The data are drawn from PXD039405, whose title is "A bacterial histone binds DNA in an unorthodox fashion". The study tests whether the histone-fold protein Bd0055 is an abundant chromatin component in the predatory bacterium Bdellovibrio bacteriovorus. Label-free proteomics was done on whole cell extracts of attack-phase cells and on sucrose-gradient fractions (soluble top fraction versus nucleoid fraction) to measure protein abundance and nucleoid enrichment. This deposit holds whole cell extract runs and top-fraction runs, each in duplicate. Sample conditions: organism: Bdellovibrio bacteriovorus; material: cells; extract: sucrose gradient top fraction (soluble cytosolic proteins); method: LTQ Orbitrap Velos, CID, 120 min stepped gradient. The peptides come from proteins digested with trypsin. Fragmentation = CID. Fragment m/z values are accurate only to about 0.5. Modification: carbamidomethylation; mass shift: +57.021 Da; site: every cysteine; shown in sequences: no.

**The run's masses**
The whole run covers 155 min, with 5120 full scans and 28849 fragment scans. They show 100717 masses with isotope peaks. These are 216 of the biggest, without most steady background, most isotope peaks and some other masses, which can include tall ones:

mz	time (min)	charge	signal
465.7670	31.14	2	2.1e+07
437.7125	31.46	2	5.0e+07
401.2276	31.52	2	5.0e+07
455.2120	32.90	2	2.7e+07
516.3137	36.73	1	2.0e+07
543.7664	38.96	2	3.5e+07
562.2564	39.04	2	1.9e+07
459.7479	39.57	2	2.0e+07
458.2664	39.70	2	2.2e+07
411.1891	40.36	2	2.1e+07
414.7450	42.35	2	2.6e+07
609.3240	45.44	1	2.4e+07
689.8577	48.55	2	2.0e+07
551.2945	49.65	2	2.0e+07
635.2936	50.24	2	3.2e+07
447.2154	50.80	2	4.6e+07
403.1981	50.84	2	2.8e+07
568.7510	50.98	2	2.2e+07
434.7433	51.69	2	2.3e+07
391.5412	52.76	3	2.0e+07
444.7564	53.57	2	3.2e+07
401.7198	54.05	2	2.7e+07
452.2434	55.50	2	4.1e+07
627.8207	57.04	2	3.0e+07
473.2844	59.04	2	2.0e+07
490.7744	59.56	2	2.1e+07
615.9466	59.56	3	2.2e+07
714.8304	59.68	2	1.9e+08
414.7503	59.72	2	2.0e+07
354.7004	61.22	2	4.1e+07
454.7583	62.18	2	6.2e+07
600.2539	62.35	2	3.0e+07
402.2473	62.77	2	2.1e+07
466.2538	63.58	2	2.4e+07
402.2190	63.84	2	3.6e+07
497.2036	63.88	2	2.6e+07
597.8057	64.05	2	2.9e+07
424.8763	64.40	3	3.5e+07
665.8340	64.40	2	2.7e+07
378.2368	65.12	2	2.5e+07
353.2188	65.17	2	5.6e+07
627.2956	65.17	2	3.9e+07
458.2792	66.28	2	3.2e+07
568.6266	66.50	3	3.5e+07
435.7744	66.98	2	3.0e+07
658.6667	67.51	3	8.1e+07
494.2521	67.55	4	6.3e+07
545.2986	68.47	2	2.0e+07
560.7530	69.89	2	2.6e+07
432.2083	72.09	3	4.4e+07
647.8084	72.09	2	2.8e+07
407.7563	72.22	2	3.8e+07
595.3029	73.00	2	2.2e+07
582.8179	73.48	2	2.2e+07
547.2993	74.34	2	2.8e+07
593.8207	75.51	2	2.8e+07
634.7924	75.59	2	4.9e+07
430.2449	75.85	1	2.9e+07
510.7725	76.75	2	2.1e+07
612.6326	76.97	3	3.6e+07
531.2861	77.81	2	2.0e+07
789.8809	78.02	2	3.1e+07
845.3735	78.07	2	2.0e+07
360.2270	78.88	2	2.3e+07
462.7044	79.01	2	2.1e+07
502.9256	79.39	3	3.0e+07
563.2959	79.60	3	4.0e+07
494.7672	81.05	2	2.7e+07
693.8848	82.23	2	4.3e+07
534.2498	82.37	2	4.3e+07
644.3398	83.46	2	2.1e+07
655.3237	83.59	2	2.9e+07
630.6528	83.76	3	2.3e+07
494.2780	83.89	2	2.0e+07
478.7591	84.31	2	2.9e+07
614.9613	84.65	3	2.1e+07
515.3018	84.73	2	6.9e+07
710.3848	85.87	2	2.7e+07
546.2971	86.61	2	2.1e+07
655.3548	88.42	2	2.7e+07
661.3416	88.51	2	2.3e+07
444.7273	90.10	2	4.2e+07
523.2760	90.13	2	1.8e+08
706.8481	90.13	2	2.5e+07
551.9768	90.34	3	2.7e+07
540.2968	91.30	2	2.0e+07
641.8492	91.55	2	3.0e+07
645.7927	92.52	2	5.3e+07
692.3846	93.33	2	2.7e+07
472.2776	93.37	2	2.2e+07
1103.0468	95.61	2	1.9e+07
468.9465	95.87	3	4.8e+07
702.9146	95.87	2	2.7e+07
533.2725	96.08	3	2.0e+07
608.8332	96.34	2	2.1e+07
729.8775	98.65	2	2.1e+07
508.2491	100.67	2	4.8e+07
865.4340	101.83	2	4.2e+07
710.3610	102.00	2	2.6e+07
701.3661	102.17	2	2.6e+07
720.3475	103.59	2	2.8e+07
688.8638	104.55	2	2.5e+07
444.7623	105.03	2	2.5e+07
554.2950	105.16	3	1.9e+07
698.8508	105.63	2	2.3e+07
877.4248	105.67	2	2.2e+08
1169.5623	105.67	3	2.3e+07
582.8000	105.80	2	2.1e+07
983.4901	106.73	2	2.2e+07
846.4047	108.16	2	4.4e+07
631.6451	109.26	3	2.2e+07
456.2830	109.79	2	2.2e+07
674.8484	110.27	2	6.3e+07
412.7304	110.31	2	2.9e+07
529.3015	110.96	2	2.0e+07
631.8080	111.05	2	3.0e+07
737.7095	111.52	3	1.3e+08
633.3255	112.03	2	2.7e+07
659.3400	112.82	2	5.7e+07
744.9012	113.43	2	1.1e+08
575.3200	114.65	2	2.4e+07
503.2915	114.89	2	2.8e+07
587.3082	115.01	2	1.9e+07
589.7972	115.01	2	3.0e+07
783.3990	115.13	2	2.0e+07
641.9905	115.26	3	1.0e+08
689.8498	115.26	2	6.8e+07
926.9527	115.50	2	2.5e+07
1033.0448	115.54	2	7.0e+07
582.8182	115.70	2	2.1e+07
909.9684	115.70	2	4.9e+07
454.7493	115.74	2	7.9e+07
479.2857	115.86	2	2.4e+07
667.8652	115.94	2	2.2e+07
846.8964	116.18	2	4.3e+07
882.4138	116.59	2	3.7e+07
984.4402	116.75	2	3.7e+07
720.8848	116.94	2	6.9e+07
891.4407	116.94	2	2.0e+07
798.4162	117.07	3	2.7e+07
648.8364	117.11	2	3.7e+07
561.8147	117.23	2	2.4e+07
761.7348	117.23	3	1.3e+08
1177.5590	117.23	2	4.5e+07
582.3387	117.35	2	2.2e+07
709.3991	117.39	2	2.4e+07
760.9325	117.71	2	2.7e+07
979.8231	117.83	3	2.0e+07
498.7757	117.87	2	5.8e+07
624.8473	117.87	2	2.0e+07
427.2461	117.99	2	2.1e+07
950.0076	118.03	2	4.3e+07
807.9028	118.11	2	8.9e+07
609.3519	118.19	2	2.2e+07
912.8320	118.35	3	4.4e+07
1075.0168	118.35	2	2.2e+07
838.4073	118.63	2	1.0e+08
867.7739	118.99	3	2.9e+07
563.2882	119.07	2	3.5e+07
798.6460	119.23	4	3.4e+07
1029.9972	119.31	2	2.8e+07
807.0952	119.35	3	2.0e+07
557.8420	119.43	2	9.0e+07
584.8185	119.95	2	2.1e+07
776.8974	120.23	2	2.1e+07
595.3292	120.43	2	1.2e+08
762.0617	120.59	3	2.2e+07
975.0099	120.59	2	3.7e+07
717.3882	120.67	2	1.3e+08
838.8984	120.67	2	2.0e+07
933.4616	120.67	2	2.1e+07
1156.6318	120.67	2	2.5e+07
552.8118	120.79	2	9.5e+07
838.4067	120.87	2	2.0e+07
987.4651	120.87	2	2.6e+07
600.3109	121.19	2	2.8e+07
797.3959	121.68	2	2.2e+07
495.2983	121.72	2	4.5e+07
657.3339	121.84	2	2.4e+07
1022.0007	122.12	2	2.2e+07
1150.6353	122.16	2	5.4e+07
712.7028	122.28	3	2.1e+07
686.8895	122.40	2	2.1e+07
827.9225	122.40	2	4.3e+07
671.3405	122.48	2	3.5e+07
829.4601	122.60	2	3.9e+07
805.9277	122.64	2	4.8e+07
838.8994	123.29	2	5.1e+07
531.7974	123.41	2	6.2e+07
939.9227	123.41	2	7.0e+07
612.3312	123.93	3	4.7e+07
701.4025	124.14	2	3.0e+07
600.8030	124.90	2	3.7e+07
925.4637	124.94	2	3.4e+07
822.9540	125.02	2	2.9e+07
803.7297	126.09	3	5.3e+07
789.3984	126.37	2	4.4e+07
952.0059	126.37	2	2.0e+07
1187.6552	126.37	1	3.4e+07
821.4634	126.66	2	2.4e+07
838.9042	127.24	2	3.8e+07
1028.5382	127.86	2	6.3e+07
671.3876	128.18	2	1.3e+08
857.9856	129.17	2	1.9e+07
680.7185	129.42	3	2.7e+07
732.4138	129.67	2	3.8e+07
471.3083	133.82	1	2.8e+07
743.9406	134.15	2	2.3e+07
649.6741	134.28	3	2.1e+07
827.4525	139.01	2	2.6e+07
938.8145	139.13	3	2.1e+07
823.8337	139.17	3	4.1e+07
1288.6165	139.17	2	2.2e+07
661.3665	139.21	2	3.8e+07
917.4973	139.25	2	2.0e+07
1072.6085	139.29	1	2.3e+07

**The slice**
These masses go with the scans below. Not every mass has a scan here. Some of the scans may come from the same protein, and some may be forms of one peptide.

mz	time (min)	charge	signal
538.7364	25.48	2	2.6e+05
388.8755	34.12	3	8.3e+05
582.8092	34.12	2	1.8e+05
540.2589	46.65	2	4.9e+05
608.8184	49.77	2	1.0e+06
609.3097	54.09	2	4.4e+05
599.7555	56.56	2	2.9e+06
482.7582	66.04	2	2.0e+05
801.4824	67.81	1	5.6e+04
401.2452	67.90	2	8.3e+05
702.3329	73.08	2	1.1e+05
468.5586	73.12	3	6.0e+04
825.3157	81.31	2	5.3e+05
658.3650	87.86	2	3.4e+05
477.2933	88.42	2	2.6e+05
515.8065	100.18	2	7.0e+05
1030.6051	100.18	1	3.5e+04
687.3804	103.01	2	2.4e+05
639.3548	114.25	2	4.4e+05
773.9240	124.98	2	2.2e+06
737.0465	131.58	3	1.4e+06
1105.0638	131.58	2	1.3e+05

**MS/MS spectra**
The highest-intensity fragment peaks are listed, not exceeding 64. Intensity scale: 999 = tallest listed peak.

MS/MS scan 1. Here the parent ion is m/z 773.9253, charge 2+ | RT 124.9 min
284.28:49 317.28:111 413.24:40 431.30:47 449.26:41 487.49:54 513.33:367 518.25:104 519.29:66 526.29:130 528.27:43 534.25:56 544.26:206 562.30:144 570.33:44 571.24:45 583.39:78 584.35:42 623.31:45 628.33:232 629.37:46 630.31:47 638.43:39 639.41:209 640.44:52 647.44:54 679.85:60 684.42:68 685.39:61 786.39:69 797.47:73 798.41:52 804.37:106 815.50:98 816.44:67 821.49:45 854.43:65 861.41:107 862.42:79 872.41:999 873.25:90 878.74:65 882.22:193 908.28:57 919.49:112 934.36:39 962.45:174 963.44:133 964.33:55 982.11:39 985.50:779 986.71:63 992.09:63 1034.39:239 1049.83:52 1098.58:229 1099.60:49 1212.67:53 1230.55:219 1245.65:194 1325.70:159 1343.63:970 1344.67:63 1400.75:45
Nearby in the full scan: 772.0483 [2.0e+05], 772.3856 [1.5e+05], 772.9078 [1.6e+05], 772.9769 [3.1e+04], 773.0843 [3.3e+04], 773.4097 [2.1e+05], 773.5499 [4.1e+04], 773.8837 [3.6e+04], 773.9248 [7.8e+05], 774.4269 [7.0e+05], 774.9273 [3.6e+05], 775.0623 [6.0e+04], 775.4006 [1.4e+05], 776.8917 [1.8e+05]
Top candidate: STIFLLEDDPVIGK 0.99
Source protein: Two-component response regulator (Bd0569, Q6MQA9)
Matched peaks:
  317.28 y(3)+
  513.33 y(5)+
  628.33 y(6)+
  872.41 y(8)+
  985.50 y(9)+
  1098.58 y(10)+
  1245.65 y(11)+
  623.31 y(11)++
  679.85 y(12)++
  449.26 b(4)+
  562.30 b(5)+
  804.37 b(7)+
  919.49 b(8)+
  1034.39 b(9)+
  1230.55 b(11)+
  1343.63 b(12)+
  1400.75 b(13)+
  854.43 y(8)-H2O+
  284.28 b(3)-H2O+
  431.30 b(4)-H2O+
  544.26 b(5)-H2O+
  786.39 b(7)-H2O+
  1212.67 b(11)-H2O+
  1325.70 b(12)-H2O+
  534.25 a(5)+
  647.44 a(6)+
  629.37 y(6)+ isotope
  873.25 y(8)+ isotope
  1099.60 y(10)+ isotope
  1344.67 b(12)+ isotope

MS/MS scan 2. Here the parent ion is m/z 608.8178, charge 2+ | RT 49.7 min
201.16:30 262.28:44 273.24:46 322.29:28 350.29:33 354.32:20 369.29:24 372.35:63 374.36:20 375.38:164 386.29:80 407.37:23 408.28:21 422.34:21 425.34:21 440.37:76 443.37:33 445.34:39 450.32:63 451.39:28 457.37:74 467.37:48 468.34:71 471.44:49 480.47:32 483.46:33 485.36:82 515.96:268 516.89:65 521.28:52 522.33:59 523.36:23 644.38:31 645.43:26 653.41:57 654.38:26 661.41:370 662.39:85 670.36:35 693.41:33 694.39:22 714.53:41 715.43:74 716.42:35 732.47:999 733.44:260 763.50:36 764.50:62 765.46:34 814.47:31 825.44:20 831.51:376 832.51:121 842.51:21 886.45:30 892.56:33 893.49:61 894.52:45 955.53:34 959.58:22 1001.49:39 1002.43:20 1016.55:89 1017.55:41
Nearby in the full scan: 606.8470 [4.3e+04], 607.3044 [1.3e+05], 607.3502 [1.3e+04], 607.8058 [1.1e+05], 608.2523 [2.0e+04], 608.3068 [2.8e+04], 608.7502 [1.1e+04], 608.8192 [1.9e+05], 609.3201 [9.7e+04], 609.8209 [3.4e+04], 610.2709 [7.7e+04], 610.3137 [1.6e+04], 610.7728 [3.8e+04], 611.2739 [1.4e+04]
Top candidate: LSGQVANGDISR 0.99
Source protein: Uncharacterized protein TP-0789 domain-containing protein (Bd3159, Q6MIJ7)
Matched peaks:
  262.28 y(2)+
  375.38 y(3)+
  661.41 y(6)+
  732.47 y(7)+
  831.51 y(8)+
  959.58 y(9)+
  1016.55 y(10)+
  201.16 b(2)+
  386.29 b(4)+
  485.36 b(5)+
  670.36 b(7)+
  842.51 b(9)+
  955.53 b(10)+
  644.38 y(6)-NH3+
  715.43 y(7)-NH3+
  369.29 b(4)-NH3+
  467.37 b(5)-H2O+
  468.34 b(5)-NH3+
  653.41 b(7)-NH3+
  825.44 b(9)-NH3+
  457.37 a(5)+
  654.38 b(7)-NH3+ isotope
  662.39 y(6)+ isotope
  716.42 y(7)-NH3+ isotope
  733.44 y(7)+ isotope
  832.51 y(8)+ isotope
  1017.55 y(10)+ isotope

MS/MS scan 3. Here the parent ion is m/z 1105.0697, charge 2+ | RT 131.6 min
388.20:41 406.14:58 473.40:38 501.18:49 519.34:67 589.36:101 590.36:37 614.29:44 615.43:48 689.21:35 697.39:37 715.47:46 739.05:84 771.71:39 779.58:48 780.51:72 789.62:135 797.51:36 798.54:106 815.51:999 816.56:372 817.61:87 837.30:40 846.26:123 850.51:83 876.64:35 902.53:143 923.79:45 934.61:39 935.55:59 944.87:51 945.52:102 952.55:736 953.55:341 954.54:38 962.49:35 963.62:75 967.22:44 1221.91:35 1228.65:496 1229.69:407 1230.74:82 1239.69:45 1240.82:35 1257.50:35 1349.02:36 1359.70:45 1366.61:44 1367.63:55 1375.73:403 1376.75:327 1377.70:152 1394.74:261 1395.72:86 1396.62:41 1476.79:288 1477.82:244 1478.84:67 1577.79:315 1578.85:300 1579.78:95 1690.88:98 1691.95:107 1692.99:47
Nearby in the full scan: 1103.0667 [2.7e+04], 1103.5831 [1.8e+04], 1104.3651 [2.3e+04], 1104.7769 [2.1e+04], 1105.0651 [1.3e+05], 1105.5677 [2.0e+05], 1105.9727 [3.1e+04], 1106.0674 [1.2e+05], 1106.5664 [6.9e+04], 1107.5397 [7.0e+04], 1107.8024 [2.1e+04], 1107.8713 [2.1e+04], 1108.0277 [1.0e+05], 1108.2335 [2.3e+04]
Top candidate: EFEILTTFFEHPETIVTR 0.99
Source protein: Two-component response regulator (Bd0569, Q6MQA9)
Matched peaks:
  589.36 y(5)+
  815.51 y(7)+
  952.55 y(8)+
  1228.65 y(10)+
  1375.73 y(11)+
  1476.79 y(12)+
  739.05 y(12)++
  1577.79 y(13)+
  789.62 y(13)++
  1690.88 y(14)+
  846.26 y(14)++
  902.53 y(15)++
  967.22 y(16)++
  406.14 b(3)+
  519.34 b(4)+
  1257.50 b(10)+
  1394.74 b(11)+
  797.51 y(7)-H2O+
  798.54 y(7)-NH3+
  934.61 y(8)-H2O+
  935.55 y(8)-NH3+
  780.51 y(13)-H2O++
  388.20 b(3)-H2O+
  501.18 b(4)-H2O+
  614.29 b(5)-H2O+
  715.47 b(6)-H2O+
  963.62 b(8)-H2O+
  1239.69 b(10)-H2O+
  1366.61 a(11)+
  590.36 y(5)+ isotope
  816.56 y(7)+ isotope
  953.55 y(8)+ isotope
  1229.69 y(10)+ isotope
  1240.82 b(10)-H2O+ isotope
  1376.75 y(11)+ isotope
  1395.72 b(11)+ isotope
  1477.82 y(12)+ isotope
  1578.85 y(13)+ isotope
  1691.95 y(14)+ isotope

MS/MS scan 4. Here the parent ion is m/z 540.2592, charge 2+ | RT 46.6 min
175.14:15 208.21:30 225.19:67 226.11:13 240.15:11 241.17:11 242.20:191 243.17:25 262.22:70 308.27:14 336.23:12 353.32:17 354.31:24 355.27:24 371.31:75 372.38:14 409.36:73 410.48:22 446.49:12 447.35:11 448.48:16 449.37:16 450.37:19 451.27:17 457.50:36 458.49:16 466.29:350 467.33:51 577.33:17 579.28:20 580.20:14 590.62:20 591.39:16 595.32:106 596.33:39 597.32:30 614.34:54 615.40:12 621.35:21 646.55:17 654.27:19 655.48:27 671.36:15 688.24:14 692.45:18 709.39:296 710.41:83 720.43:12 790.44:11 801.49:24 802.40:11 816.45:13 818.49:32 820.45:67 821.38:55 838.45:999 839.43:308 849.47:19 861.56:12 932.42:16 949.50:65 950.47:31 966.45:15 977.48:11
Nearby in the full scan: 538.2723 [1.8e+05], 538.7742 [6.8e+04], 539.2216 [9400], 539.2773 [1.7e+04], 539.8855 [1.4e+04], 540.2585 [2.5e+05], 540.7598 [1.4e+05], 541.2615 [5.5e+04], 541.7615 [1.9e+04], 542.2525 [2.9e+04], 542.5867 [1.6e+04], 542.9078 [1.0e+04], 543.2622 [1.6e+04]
Top candidate: LQENEGFSR 0.99
Source protein: Uncharacterized protein (Bd0334, Q6MQW8)
Matched peaks:
  262.22 y(2)+
  409.36 y(3)+
  466.29 y(4)+
  595.32 y(5)+
  709.39 y(6)+
  355.27 y(6)++
  838.45 y(7)+
  242.20 b(2)+
  371.31 b(3)+
  614.34 b(5)+
  818.49 b(7)+
  820.45 y(7)-H2O+
  949.50 y(8)-NH3+
  225.19 b(2)-NH3+
  354.31 b(3)-NH3+
  801.49 b(7)-NH3+
  372.38 b(3)+ isotope
  410.48 y(3)+ isotope
  615.40 b(5)+ isotope
  710.41 y(6)+ isotope
  802.40 b(7)-NH3+ isotope
  839.43 y(7)+ isotope
  950.47 y(8)-NH3+ isotope

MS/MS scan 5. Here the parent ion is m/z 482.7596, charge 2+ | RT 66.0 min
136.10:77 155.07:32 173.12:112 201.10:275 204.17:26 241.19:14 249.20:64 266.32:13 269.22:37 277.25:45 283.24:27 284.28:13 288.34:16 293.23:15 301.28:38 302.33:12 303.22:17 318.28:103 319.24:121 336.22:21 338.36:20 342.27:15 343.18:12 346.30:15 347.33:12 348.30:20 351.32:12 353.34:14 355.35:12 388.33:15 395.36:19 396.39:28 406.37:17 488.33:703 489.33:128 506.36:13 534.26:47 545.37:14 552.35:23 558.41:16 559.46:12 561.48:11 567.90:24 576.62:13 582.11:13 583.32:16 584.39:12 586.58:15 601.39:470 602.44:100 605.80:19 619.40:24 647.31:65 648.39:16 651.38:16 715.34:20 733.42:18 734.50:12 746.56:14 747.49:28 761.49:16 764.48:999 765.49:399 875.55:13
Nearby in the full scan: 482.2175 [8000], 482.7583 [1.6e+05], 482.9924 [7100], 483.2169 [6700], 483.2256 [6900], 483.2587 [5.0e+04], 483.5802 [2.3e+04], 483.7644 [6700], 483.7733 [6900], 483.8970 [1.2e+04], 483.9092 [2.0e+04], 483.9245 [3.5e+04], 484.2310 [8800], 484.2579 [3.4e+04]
Top candidate: AEYLGLNGK 0.99
Source protein: Uncharacterized protein TP-0789 domain-containing protein (Bd3159, Q6MIJ7)
Matched peaks:
  204.17 y(2)+
  318.28 y(3)+
  488.33 y(5)+
  601.39 y(6)+
  764.48 y(7)+
  201.10 b(2)+
  534.26 b(5)+
  647.31 b(6)+
  747.49 y(7)-NH3+
  173.12 a(2)+
  336.22 a(3)+
  619.40 a(6)+
  136.10 immonium Y
  489.33 y(5)+ isotope
  602.44 y(6)+ isotope
  648.39 b(6)+ isotope
  765.49 y(7)+ isotope

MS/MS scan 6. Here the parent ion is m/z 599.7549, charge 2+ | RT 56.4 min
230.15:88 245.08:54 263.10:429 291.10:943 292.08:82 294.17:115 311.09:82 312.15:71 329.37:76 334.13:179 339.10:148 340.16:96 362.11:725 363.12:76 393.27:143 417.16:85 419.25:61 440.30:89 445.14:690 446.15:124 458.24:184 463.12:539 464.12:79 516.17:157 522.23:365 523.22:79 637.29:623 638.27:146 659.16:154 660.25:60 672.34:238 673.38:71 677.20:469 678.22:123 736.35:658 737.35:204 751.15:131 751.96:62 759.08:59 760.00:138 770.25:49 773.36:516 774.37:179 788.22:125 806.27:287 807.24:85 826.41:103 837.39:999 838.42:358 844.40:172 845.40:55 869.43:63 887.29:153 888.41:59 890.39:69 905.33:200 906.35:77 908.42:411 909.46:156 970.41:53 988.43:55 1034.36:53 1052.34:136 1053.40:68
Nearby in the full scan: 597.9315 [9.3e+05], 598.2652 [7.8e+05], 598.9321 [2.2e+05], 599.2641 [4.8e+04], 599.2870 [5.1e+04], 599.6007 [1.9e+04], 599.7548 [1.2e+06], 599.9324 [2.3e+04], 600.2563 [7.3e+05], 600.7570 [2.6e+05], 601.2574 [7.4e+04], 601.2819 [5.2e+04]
Top candidate: no reliable match

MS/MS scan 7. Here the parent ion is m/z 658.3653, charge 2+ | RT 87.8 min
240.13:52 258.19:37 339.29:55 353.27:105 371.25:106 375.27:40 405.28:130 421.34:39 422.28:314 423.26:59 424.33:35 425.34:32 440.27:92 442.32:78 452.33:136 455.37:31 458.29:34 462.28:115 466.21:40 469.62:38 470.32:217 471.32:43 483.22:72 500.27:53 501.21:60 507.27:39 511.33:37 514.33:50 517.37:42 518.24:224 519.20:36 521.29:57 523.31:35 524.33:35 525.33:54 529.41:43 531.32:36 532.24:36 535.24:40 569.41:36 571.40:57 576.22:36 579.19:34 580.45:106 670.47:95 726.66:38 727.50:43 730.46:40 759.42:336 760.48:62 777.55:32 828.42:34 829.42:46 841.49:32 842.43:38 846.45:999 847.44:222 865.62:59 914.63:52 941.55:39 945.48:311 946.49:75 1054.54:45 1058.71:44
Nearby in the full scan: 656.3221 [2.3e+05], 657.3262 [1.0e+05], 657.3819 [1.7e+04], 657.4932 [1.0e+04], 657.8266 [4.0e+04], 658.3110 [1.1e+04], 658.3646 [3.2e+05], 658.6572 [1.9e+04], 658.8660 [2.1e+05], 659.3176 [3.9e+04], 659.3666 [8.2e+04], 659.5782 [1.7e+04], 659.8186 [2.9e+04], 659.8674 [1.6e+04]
Top candidate: GVTLVSLPSSNNK 0.99
Source protein: Uncharacterized protein (Bd0334, Q6MQW8)
Matched peaks:
  375.27 y(3)+
  462.28 y(4)+
  759.42 y(7)+
  846.45 y(8)+
  945.48 y(9)+
  580.45 y(11)++
  258.19 b(3)+
  371.25 b(4)+
  470.32 b(5)+
  670.47 b(7)+
  941.55 b(10)+
  531.32 y(5)-H2O+
  828.42 y(8)-H2O+
  829.42 y(8)-NH3+
  240.13 b(3)-H2O+
  353.27 b(4)-H2O+
  452.33 b(5)-H2O+
  442.32 a(5)+
  471.32 b(5)+ isotope
  760.48 y(7)+ isotope
  847.44 y(8)+ isotope
  946.49 y(9)+ isotope

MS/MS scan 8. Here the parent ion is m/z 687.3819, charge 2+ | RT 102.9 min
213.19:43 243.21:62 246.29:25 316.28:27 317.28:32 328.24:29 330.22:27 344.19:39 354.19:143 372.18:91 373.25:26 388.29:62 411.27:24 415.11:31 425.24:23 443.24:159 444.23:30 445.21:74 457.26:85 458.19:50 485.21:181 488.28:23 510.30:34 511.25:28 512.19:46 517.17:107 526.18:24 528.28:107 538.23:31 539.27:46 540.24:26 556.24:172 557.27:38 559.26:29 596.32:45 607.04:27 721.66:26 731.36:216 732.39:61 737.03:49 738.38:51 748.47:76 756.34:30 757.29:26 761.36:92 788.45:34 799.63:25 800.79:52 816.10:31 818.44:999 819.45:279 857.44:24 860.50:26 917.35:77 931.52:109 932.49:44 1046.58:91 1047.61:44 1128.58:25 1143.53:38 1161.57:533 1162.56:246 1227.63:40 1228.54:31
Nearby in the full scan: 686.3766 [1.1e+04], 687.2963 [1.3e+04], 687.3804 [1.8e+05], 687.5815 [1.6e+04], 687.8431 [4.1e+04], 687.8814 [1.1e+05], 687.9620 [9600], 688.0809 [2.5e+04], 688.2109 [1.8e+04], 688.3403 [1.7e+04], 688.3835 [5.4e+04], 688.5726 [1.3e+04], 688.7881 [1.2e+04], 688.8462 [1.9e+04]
Top candidate: IVDDISITEAAVK 0.99
Source protein: Uncharacterized protein (Bd0086, Q6MRJ3)
Matched peaks:
  246.29 y(2)+
  317.28 y(3)+
  388.29 y(4)+
  517.17 y(5)+
  731.36 y(7)+
  818.44 y(8)+
  931.52 y(9)+
  1046.58 y(10)+
  1161.57 y(11)+
  213.19 b(2)+
  328.24 b(3)+
  443.24 b(4)+
  556.24 b(5)+
  756.34 b(7)+
  857.44 b(8)+
  1128.58 b(11)+
  1227.63 b(12)+
  457.26 y(9)-H2O++
  1143.53 y(11)-H2O+
  425.24 b(4)-H2O+
  538.23 b(5)-H2O+
  738.38 b(7)-H2O+
  415.11 a(4)+
  528.28 a(5)+
  444.23 b(4)+ isotope
  557.27 b(5)+ isotope
  732.39 y(7)+ isotope
  819.45 y(8)+ isotope
  932.49 y(9)+ isotope
  1047.61 y(10)+ isotope
  1162.56 y(11)+ isotope
  1228.54 b(12)+ isotope

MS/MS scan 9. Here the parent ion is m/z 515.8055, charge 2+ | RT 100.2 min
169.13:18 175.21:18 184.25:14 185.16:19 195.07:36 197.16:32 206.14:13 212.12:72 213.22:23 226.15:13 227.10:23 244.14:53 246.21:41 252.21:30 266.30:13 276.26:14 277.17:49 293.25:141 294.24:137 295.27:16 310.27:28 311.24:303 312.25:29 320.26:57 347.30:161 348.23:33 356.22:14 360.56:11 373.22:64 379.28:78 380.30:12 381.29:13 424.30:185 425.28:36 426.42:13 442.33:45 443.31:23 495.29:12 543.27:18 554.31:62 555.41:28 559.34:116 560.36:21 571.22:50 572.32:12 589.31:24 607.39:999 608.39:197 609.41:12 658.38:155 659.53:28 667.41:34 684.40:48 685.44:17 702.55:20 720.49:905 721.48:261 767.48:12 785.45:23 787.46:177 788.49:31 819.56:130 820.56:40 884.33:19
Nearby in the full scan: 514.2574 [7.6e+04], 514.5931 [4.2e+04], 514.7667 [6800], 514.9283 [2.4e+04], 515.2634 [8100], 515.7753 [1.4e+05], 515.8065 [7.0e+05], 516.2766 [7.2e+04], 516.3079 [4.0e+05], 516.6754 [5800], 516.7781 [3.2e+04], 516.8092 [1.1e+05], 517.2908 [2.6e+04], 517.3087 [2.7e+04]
Top candidate: NPVIFLTAR 0.99
Source protein: Two-component response regulator (Bd0569, Q6MQA9)
Matched peaks:
  175.21 y(1)+
  246.21 y(2)+
  347.30 y(3)+
  607.39 y(5)+
  720.49 y(6)+
  819.56 y(7)+
  212.12 b(2)+
  311.24 b(3)+
  424.30 b(4)+
  571.22 b(5)+
  684.40 b(6)+
  785.45 b(7)+
  442.33 y(4)-H2O+
  589.31 y(5)-H2O+
  195.07 b(2)-NH3+
  293.25 b(3)-H2O+
  554.31 b(5)-NH3+
  667.41 b(6)-NH3+
  425.28 b(4)+ isotope
  555.41 b(5)-NH3+ isotope
  572.32 b(5)+ isotope
  608.39 y(5)+ isotope
  685.44 b(6)+ isotope
  721.48 y(6)+ isotope
  820.56 y(7)+ isotope

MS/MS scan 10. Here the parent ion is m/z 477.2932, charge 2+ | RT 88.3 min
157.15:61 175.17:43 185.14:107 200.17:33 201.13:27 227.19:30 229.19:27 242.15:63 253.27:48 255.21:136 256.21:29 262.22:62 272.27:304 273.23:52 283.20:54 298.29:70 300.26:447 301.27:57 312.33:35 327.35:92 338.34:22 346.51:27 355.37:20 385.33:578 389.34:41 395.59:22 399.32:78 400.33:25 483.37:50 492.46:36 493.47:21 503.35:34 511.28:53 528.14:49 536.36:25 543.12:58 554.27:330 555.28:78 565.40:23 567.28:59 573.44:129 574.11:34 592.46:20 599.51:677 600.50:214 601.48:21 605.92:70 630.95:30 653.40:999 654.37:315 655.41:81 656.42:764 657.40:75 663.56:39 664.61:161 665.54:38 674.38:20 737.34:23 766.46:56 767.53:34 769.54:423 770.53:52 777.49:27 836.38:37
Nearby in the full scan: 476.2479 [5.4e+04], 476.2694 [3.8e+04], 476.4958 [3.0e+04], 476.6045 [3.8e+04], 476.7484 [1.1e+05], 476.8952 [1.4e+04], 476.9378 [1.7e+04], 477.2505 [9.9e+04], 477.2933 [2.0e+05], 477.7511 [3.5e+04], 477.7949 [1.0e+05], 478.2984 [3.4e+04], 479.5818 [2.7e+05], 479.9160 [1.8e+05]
Top candidate: ALIGPIVDR 0.98
Source protein: Dihydroorotate dehydrogenase (quinone) (pyrD, Q6MPX3)
Matched peaks:
  175.17 y(1)+
  389.34 y(3)+
  599.51 y(5)+
  300.26 y(5)++
  656.42 y(6)+
  769.54 y(7)+
  385.33 y(7)++
  185.14 b(2)+
  298.29 b(3)+
  355.37 b(4)+
  565.40 b(6)+
  664.61 b(7)+
  327.35 a(4)+
  600.50 y(5)+ isotope
  657.40 y(6)+ isotope
  665.54 b(7)+ isotope
  770.53 y(7)+ isotope

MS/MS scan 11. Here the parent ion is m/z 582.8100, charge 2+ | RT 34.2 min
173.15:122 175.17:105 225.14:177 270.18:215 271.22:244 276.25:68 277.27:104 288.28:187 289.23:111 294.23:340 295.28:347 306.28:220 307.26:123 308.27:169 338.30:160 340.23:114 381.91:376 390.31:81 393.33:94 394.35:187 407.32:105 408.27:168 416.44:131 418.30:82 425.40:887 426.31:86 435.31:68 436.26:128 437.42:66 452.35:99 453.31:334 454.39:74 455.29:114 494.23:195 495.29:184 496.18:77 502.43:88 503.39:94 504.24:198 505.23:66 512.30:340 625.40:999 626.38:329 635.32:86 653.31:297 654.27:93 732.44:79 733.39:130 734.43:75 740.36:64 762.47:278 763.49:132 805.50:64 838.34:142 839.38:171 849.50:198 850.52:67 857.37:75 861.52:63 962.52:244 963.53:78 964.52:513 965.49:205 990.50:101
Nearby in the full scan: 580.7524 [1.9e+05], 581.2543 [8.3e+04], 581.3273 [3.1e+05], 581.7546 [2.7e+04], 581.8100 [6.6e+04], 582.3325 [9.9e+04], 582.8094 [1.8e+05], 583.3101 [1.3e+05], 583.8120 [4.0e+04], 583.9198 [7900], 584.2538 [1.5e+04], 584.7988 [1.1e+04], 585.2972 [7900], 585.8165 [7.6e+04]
Top candidate: TVDSHISHIR 0.99
Source protein: Two-component response regulator (Bd0569, Q6MQA9)
Matched peaks:
  175.17 y(1)+
  288.28 y(2)+
  512.30 y(4)+
  625.40 y(5)+
  762.47 y(6)+
  381.91 y(6)++
  849.50 y(7)+
  964.52 y(8)+
  653.31 b(6)+
  740.36 b(7)+
  990.50 b(9)+
  270.18 y(2)-H2O+
  271.22 y(2)-NH3+
  407.32 y(3)-H2O+
  408.27 y(3)-NH3+
  635.32 b(6)-H2O+
  173.15 a(2)+
  962.52 a(9)+
  425.40 y(3)+ or y(7)++
  626.38 y(5)+ isotope
  654.27 b(6)+ isotope
  763.49 y(6)+ isotope
  850.52 y(7)+ isotope
  965.49 y(8)+ isotope

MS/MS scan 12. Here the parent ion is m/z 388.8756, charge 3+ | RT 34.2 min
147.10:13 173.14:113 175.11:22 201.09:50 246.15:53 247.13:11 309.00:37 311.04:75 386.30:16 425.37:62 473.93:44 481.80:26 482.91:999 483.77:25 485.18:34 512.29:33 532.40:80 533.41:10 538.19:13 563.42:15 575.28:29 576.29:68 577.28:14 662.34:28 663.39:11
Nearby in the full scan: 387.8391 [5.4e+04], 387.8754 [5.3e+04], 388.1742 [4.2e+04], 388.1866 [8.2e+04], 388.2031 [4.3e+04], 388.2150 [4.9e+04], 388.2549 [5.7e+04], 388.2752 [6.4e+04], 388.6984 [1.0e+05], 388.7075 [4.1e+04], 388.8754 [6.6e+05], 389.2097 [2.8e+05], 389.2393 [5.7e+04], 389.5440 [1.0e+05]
Top candidate: TVDSHISHIR 0.99
Source protein: Two-component response regulator (Bd0569, Q6MQA9)
Matched peaks:
  175.11 y(1)+
  512.29 y(4)+
  482.91 y(8)++
  532.40 y(9)++
  201.09 b(2)+
  473.93 y(8)-H2O++
  173.14 a(2)+

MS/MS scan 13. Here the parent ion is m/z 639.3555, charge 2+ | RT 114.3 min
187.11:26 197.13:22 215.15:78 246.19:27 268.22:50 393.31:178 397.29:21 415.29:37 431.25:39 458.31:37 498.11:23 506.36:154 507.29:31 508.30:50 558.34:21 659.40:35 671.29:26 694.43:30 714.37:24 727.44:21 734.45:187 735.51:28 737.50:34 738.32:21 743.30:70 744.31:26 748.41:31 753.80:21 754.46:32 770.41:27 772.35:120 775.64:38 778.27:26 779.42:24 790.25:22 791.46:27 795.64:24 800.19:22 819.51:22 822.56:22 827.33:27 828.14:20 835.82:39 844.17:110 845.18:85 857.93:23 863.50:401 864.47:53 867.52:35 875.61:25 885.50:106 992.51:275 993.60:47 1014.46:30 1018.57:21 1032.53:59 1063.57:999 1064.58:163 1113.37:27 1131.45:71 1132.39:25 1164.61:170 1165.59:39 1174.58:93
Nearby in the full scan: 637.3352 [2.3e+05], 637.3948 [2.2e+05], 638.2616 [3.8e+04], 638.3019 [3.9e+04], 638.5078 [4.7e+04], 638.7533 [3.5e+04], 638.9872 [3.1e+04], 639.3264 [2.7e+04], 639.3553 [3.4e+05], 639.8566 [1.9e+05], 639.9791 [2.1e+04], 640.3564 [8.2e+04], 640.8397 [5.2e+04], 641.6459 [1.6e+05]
Top candidate: ITAEEDILFVK 0.70; else LTAEEDILFVK 0.30
These differ only by I and L, which have the same mass.
Source protein: Uncharacterized protein (Bd0334, Q6MQW8)
Matched peaks (top candidate):
  246.19 y(2)+
  393.31 y(3)+
  506.36 y(4)+
  734.45 y(6)+
  863.50 y(7)+
  992.51 y(8)+
  1063.57 y(9)+
  1164.61 y(10)+
  215.15 b(2)+
  415.29 b(4)+
  659.40 b(6)+
  772.35 b(7)+
  885.50 b(8)+
  1032.53 b(9)+
  197.13 b(2)-H2O+
  268.22 b(3)-H2O+
  397.29 b(4)-H2O+
  754.46 b(7)-H2O+
  867.52 b(8)-H2O+
  1014.46 b(9)-H2O+
  187.11 a(2)+
  507.29 y(4)+ isotope
  735.51 y(6)+ isotope
  864.47 y(7)+ isotope
  993.60 y(8)+ isotope
  1064.58 y(9)+ isotope
  1165.59 y(10)+ isotope

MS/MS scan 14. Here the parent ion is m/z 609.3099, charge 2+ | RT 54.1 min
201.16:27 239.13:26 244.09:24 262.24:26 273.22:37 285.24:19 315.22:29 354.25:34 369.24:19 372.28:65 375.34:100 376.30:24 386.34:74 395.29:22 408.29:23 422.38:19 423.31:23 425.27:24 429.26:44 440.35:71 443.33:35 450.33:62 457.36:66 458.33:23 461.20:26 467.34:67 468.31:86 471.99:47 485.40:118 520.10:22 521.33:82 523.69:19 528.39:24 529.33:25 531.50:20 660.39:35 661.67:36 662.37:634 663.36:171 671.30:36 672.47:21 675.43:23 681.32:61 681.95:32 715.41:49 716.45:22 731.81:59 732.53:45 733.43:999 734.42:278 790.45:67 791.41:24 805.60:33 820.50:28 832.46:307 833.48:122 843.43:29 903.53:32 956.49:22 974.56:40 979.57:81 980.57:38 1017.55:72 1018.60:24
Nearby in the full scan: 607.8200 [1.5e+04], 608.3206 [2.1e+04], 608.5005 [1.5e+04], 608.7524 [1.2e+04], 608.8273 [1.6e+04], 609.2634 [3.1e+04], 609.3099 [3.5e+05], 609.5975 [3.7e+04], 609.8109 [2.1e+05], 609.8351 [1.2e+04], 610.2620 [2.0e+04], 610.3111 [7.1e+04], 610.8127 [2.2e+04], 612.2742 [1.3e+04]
Compared with scan 2, this peptide measures about 0.98 Da heavier. Shared peaks include that scan's b(2)+, b(4)+, b(5)+, y(2)+ and y(3)+.
Top candidate: LSGQVAN[Deamidated]GDISR 0.98
Source protein: Uncharacterized protein TP-0789 domain-containing protein (Bd3159, Q6MIJ7)
Matched peaks:
  262.24 y(2)+
  375.34 y(3)+
  662.37 y(6)+
  733.43 y(7)+
  832.46 y(8)+
  1017.55 y(10)+
  201.16 b(2)+
  386.34 b(4)+
  485.40 b(5)+
  843.43 b(9)+
  956.49 b(10)+
  529.33 y(5)-H2O+
  715.41 y(7)-H2O+
  369.24 b(4)-NH3+
  467.34 b(5)-H2O+
  468.31 b(5)-NH3+
  457.36 a(5)+
  528.39 a(6)+
  376.30 y(3)+ isotope
  663.36 y(6)+ isotope
  734.42 y(7)+ isotope
  833.48 y(8)+ isotope
  1018.60 y(10)+ isotope

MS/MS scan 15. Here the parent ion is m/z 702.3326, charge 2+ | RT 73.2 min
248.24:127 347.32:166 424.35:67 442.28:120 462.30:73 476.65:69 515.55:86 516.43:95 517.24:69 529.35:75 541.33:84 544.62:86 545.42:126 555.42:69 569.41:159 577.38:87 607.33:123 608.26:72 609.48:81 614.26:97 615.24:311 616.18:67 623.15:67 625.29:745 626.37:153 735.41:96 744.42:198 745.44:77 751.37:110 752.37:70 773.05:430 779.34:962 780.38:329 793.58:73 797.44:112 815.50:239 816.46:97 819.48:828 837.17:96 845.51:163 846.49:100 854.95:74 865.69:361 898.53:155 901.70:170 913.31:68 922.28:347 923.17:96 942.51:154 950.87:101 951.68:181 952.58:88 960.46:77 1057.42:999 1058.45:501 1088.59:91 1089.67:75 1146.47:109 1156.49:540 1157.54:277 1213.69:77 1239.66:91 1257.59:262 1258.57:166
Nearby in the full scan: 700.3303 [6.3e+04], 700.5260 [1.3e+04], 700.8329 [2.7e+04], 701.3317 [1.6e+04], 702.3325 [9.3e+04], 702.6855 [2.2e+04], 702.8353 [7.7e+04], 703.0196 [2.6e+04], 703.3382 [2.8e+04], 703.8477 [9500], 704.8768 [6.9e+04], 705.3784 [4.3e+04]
Top candidate: TRWYGDYDVTK 0.99
Source protein: Uncharacterized protein TP-0789 domain-containing protein (Bd3159, Q6MIJ7)
Matched peaks:
  248.24 y(2)+
  347.32 y(3)+
  462.30 y(4)+
  625.29 y(5)+
  797.44 y(7)+
  960.46 y(8)+
  1146.47 y(9)+
  607.33 b(4)+
  779.34 b(6)+
  942.51 b(7)+
  1057.42 b(8)+
  529.35 b(8)++
  1156.49 b(9)+
  1257.59 b(10)+
  751.37 a(6)+
  626.37 y(5)+ isotope
  780.38 b(6)+ isotope
  1058.45 b(8)+ isotope
  1157.54 b(9)+ isotope
  1258.57 b(10)+ isotope

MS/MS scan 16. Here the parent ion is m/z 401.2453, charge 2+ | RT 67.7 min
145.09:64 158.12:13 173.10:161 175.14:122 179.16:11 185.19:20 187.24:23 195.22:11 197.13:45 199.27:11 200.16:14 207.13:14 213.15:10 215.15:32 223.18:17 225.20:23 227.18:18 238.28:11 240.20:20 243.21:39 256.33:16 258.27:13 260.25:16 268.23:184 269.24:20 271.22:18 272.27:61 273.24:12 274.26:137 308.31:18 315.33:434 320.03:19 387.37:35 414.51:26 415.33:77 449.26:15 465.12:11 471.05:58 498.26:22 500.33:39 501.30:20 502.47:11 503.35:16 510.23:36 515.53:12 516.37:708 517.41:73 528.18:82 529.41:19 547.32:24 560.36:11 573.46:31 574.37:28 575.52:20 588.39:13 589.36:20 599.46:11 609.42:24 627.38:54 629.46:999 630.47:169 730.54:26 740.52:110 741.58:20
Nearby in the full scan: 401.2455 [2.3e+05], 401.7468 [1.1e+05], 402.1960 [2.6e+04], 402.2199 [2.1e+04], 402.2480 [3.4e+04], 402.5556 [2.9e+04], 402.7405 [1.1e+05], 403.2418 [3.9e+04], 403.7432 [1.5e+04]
Top candidate: ATLELVR 0.99
Source protein: Two-component response regulator (Bd0569, Q6MQA9)
Matched peaks:
  175.14 y(1)+
  274.26 y(2)+
  387.37 y(3)+
  516.37 y(4)+
  629.46 y(5)+
  315.33 y(5)++
  730.54 y(6)+
  173.10 b(2)+
  415.33 b(4)+
  528.18 b(5)+
  627.38 b(6)+
  498.26 y(4)-H2O+
  268.23 b(3)-H2O+
  609.42 b(6)-H2O+
  145.09 a(2)+
  500.33 a(5)+
  517.41 y(4)+ isotope
  630.47 y(5)+ isotope

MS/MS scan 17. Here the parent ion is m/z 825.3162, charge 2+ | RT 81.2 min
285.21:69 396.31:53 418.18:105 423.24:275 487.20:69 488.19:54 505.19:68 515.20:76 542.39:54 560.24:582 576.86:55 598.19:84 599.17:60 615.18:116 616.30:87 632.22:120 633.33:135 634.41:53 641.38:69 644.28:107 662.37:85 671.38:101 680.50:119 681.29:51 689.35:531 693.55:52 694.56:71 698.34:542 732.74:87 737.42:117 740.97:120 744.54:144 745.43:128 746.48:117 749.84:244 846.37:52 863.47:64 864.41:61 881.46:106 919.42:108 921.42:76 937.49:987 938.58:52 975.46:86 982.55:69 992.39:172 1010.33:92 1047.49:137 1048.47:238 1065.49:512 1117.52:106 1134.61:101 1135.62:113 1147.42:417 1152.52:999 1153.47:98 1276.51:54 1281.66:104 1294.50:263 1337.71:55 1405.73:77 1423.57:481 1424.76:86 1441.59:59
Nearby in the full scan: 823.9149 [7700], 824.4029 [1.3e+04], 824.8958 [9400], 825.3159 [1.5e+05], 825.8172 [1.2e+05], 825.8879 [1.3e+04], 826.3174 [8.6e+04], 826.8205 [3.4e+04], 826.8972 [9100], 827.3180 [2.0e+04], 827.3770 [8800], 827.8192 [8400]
Top candidate: unassigned

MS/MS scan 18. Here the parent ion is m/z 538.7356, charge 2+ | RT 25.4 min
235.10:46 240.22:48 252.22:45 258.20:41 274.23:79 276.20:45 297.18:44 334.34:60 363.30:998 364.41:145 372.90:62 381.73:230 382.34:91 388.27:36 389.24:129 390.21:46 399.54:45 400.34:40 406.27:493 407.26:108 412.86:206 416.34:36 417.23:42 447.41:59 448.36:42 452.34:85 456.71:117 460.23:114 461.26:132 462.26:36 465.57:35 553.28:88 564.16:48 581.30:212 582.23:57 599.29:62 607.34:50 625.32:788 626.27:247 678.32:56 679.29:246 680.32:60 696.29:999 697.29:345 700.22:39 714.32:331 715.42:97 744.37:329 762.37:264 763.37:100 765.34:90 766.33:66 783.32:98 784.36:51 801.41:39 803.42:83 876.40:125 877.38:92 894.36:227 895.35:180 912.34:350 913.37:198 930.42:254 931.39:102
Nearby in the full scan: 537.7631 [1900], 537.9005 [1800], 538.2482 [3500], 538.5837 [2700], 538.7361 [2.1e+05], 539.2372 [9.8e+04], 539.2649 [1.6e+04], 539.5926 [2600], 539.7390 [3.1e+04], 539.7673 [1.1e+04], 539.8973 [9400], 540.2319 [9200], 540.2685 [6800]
Top candidate: EANHFDSEK 0.99
Source protein: Uncharacterized protein (Bd0334, Q6MQW8)
Matched peaks:
  276.20 y(2)+
  363.30 y(3)+
  625.32 y(5)+
  762.37 y(6)+
  381.73 y(6)++
  876.40 y(7)+
  452.34 b(4)+
  599.29 b(5)+
  714.32 b(6)+
  801.41 b(7)+
  930.42 b(8)+
  258.20 y(2)-H2O+
  460.23 y(4)-H2O+
  461.26 y(4)-NH3+
  607.34 y(5)-H2O+
  297.18 b(3)-H2O+
  581.30 b(5)-H2O+
  696.29 b(6)-H2O+
  783.32 b(7)-H2O+
  912.34 b(8)-H2O+
  364.41 y(3)+ isotope
  462.26 y(4)-NH3+ isotope
  626.27 y(5)+ isotope
  697.29 b(6)-H2O+ isotope
  715.42 b(6)+ isotope
  763.37 y(6)+ isotope
  931.39 b(8)+ isotope

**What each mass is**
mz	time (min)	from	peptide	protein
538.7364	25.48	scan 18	EANHFDSEK	Uncharacterized protein (Q6MQW8)
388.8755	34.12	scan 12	TVDSHISHIR	Two-component response regulator (Q6MQA9)
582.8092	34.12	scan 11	TVDSHISHIR	Two-component response regulator (Q6MQA9)
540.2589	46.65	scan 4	LQENEGFSR	Uncharacterized protein (Q6MQW8)
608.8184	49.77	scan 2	LSGQVANGDISR	Uncharacterized protein TP-0789 domain-containing protein (Q6MIJ7)
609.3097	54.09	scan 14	LSGQVAN[Deamidated]GDISR	Uncharacterized protein TP-0789 domain-containing protein (Q6MIJ7)
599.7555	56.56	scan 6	unassigned	-
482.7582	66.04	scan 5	AEYLGLNGK	Uncharacterized protein TP-0789 domain-containing protein (Q6MIJ7)
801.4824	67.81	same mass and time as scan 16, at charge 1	ATLELVR	Two-component response regulator (Q6MQA9)
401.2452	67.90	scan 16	ATLELVR	Two-component response regulator (Q6MQA9)
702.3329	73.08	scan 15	TRWYGDYDVTK	Uncharacterized protein TP-0789 domain-containing protein (Q6MIJ7)
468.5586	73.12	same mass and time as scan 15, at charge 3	TRWYGDYDVTK	Uncharacterized protein TP-0789 domain-containing protein (Q6MIJ7)
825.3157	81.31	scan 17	unassigned	-
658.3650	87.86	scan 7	GVTLVSLPSSNNK	Uncharacterized protein (Q6MQW8)
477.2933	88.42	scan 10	ALIGPIVDR	pyrD
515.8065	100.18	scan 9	NPVIFLTAR	Two-component response regulator (Q6MQA9)
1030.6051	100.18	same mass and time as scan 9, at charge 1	NPVIFLTAR	Two-component response regulator (Q6MQA9)
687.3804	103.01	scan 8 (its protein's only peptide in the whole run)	IVDDISITEAAVK	Uncharacterized protein (Q6MRJ3) (rests on one peptide)
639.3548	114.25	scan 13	ITAEEDILFVK (I or L uncertain)	Uncharacterized protein (Q6MQW8)
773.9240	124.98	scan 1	STIFLLEDDPVIGK	Two-component response regulator (Q6MQA9)
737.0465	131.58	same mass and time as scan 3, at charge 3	EFEILTTFFEHPETIVTR	Two-component response regulator (Q6MQA9)
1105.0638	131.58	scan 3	EFEILTTFFEHPETIVTR	Two-component response regulator (Q6MQA9)

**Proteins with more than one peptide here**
- Scans 1, 3, 9, 11, 12 and 16: 5 peptides of Two-component response regulator (Bd0569, Q6MQA9). These scans cover residues 2-15, 74-82, 122-128, 154-171 and 188-197 of its 224 residues.
- Scans 2, 5, 14 and 15: 3 peptides of Uncharacterized protein TP-0789 domain-containing protein (Bd3159, Q6MIJ7). These scans cover residues 104-126 and 164-172 of its 231 residues.
- Scans 4, 7, 13 and 18: 4 peptides of Uncharacterized protein (Bd0334, Q6MQW8). These scans cover residues 147-155, 250-258, 414-424 and 448-460 of its 547 residues.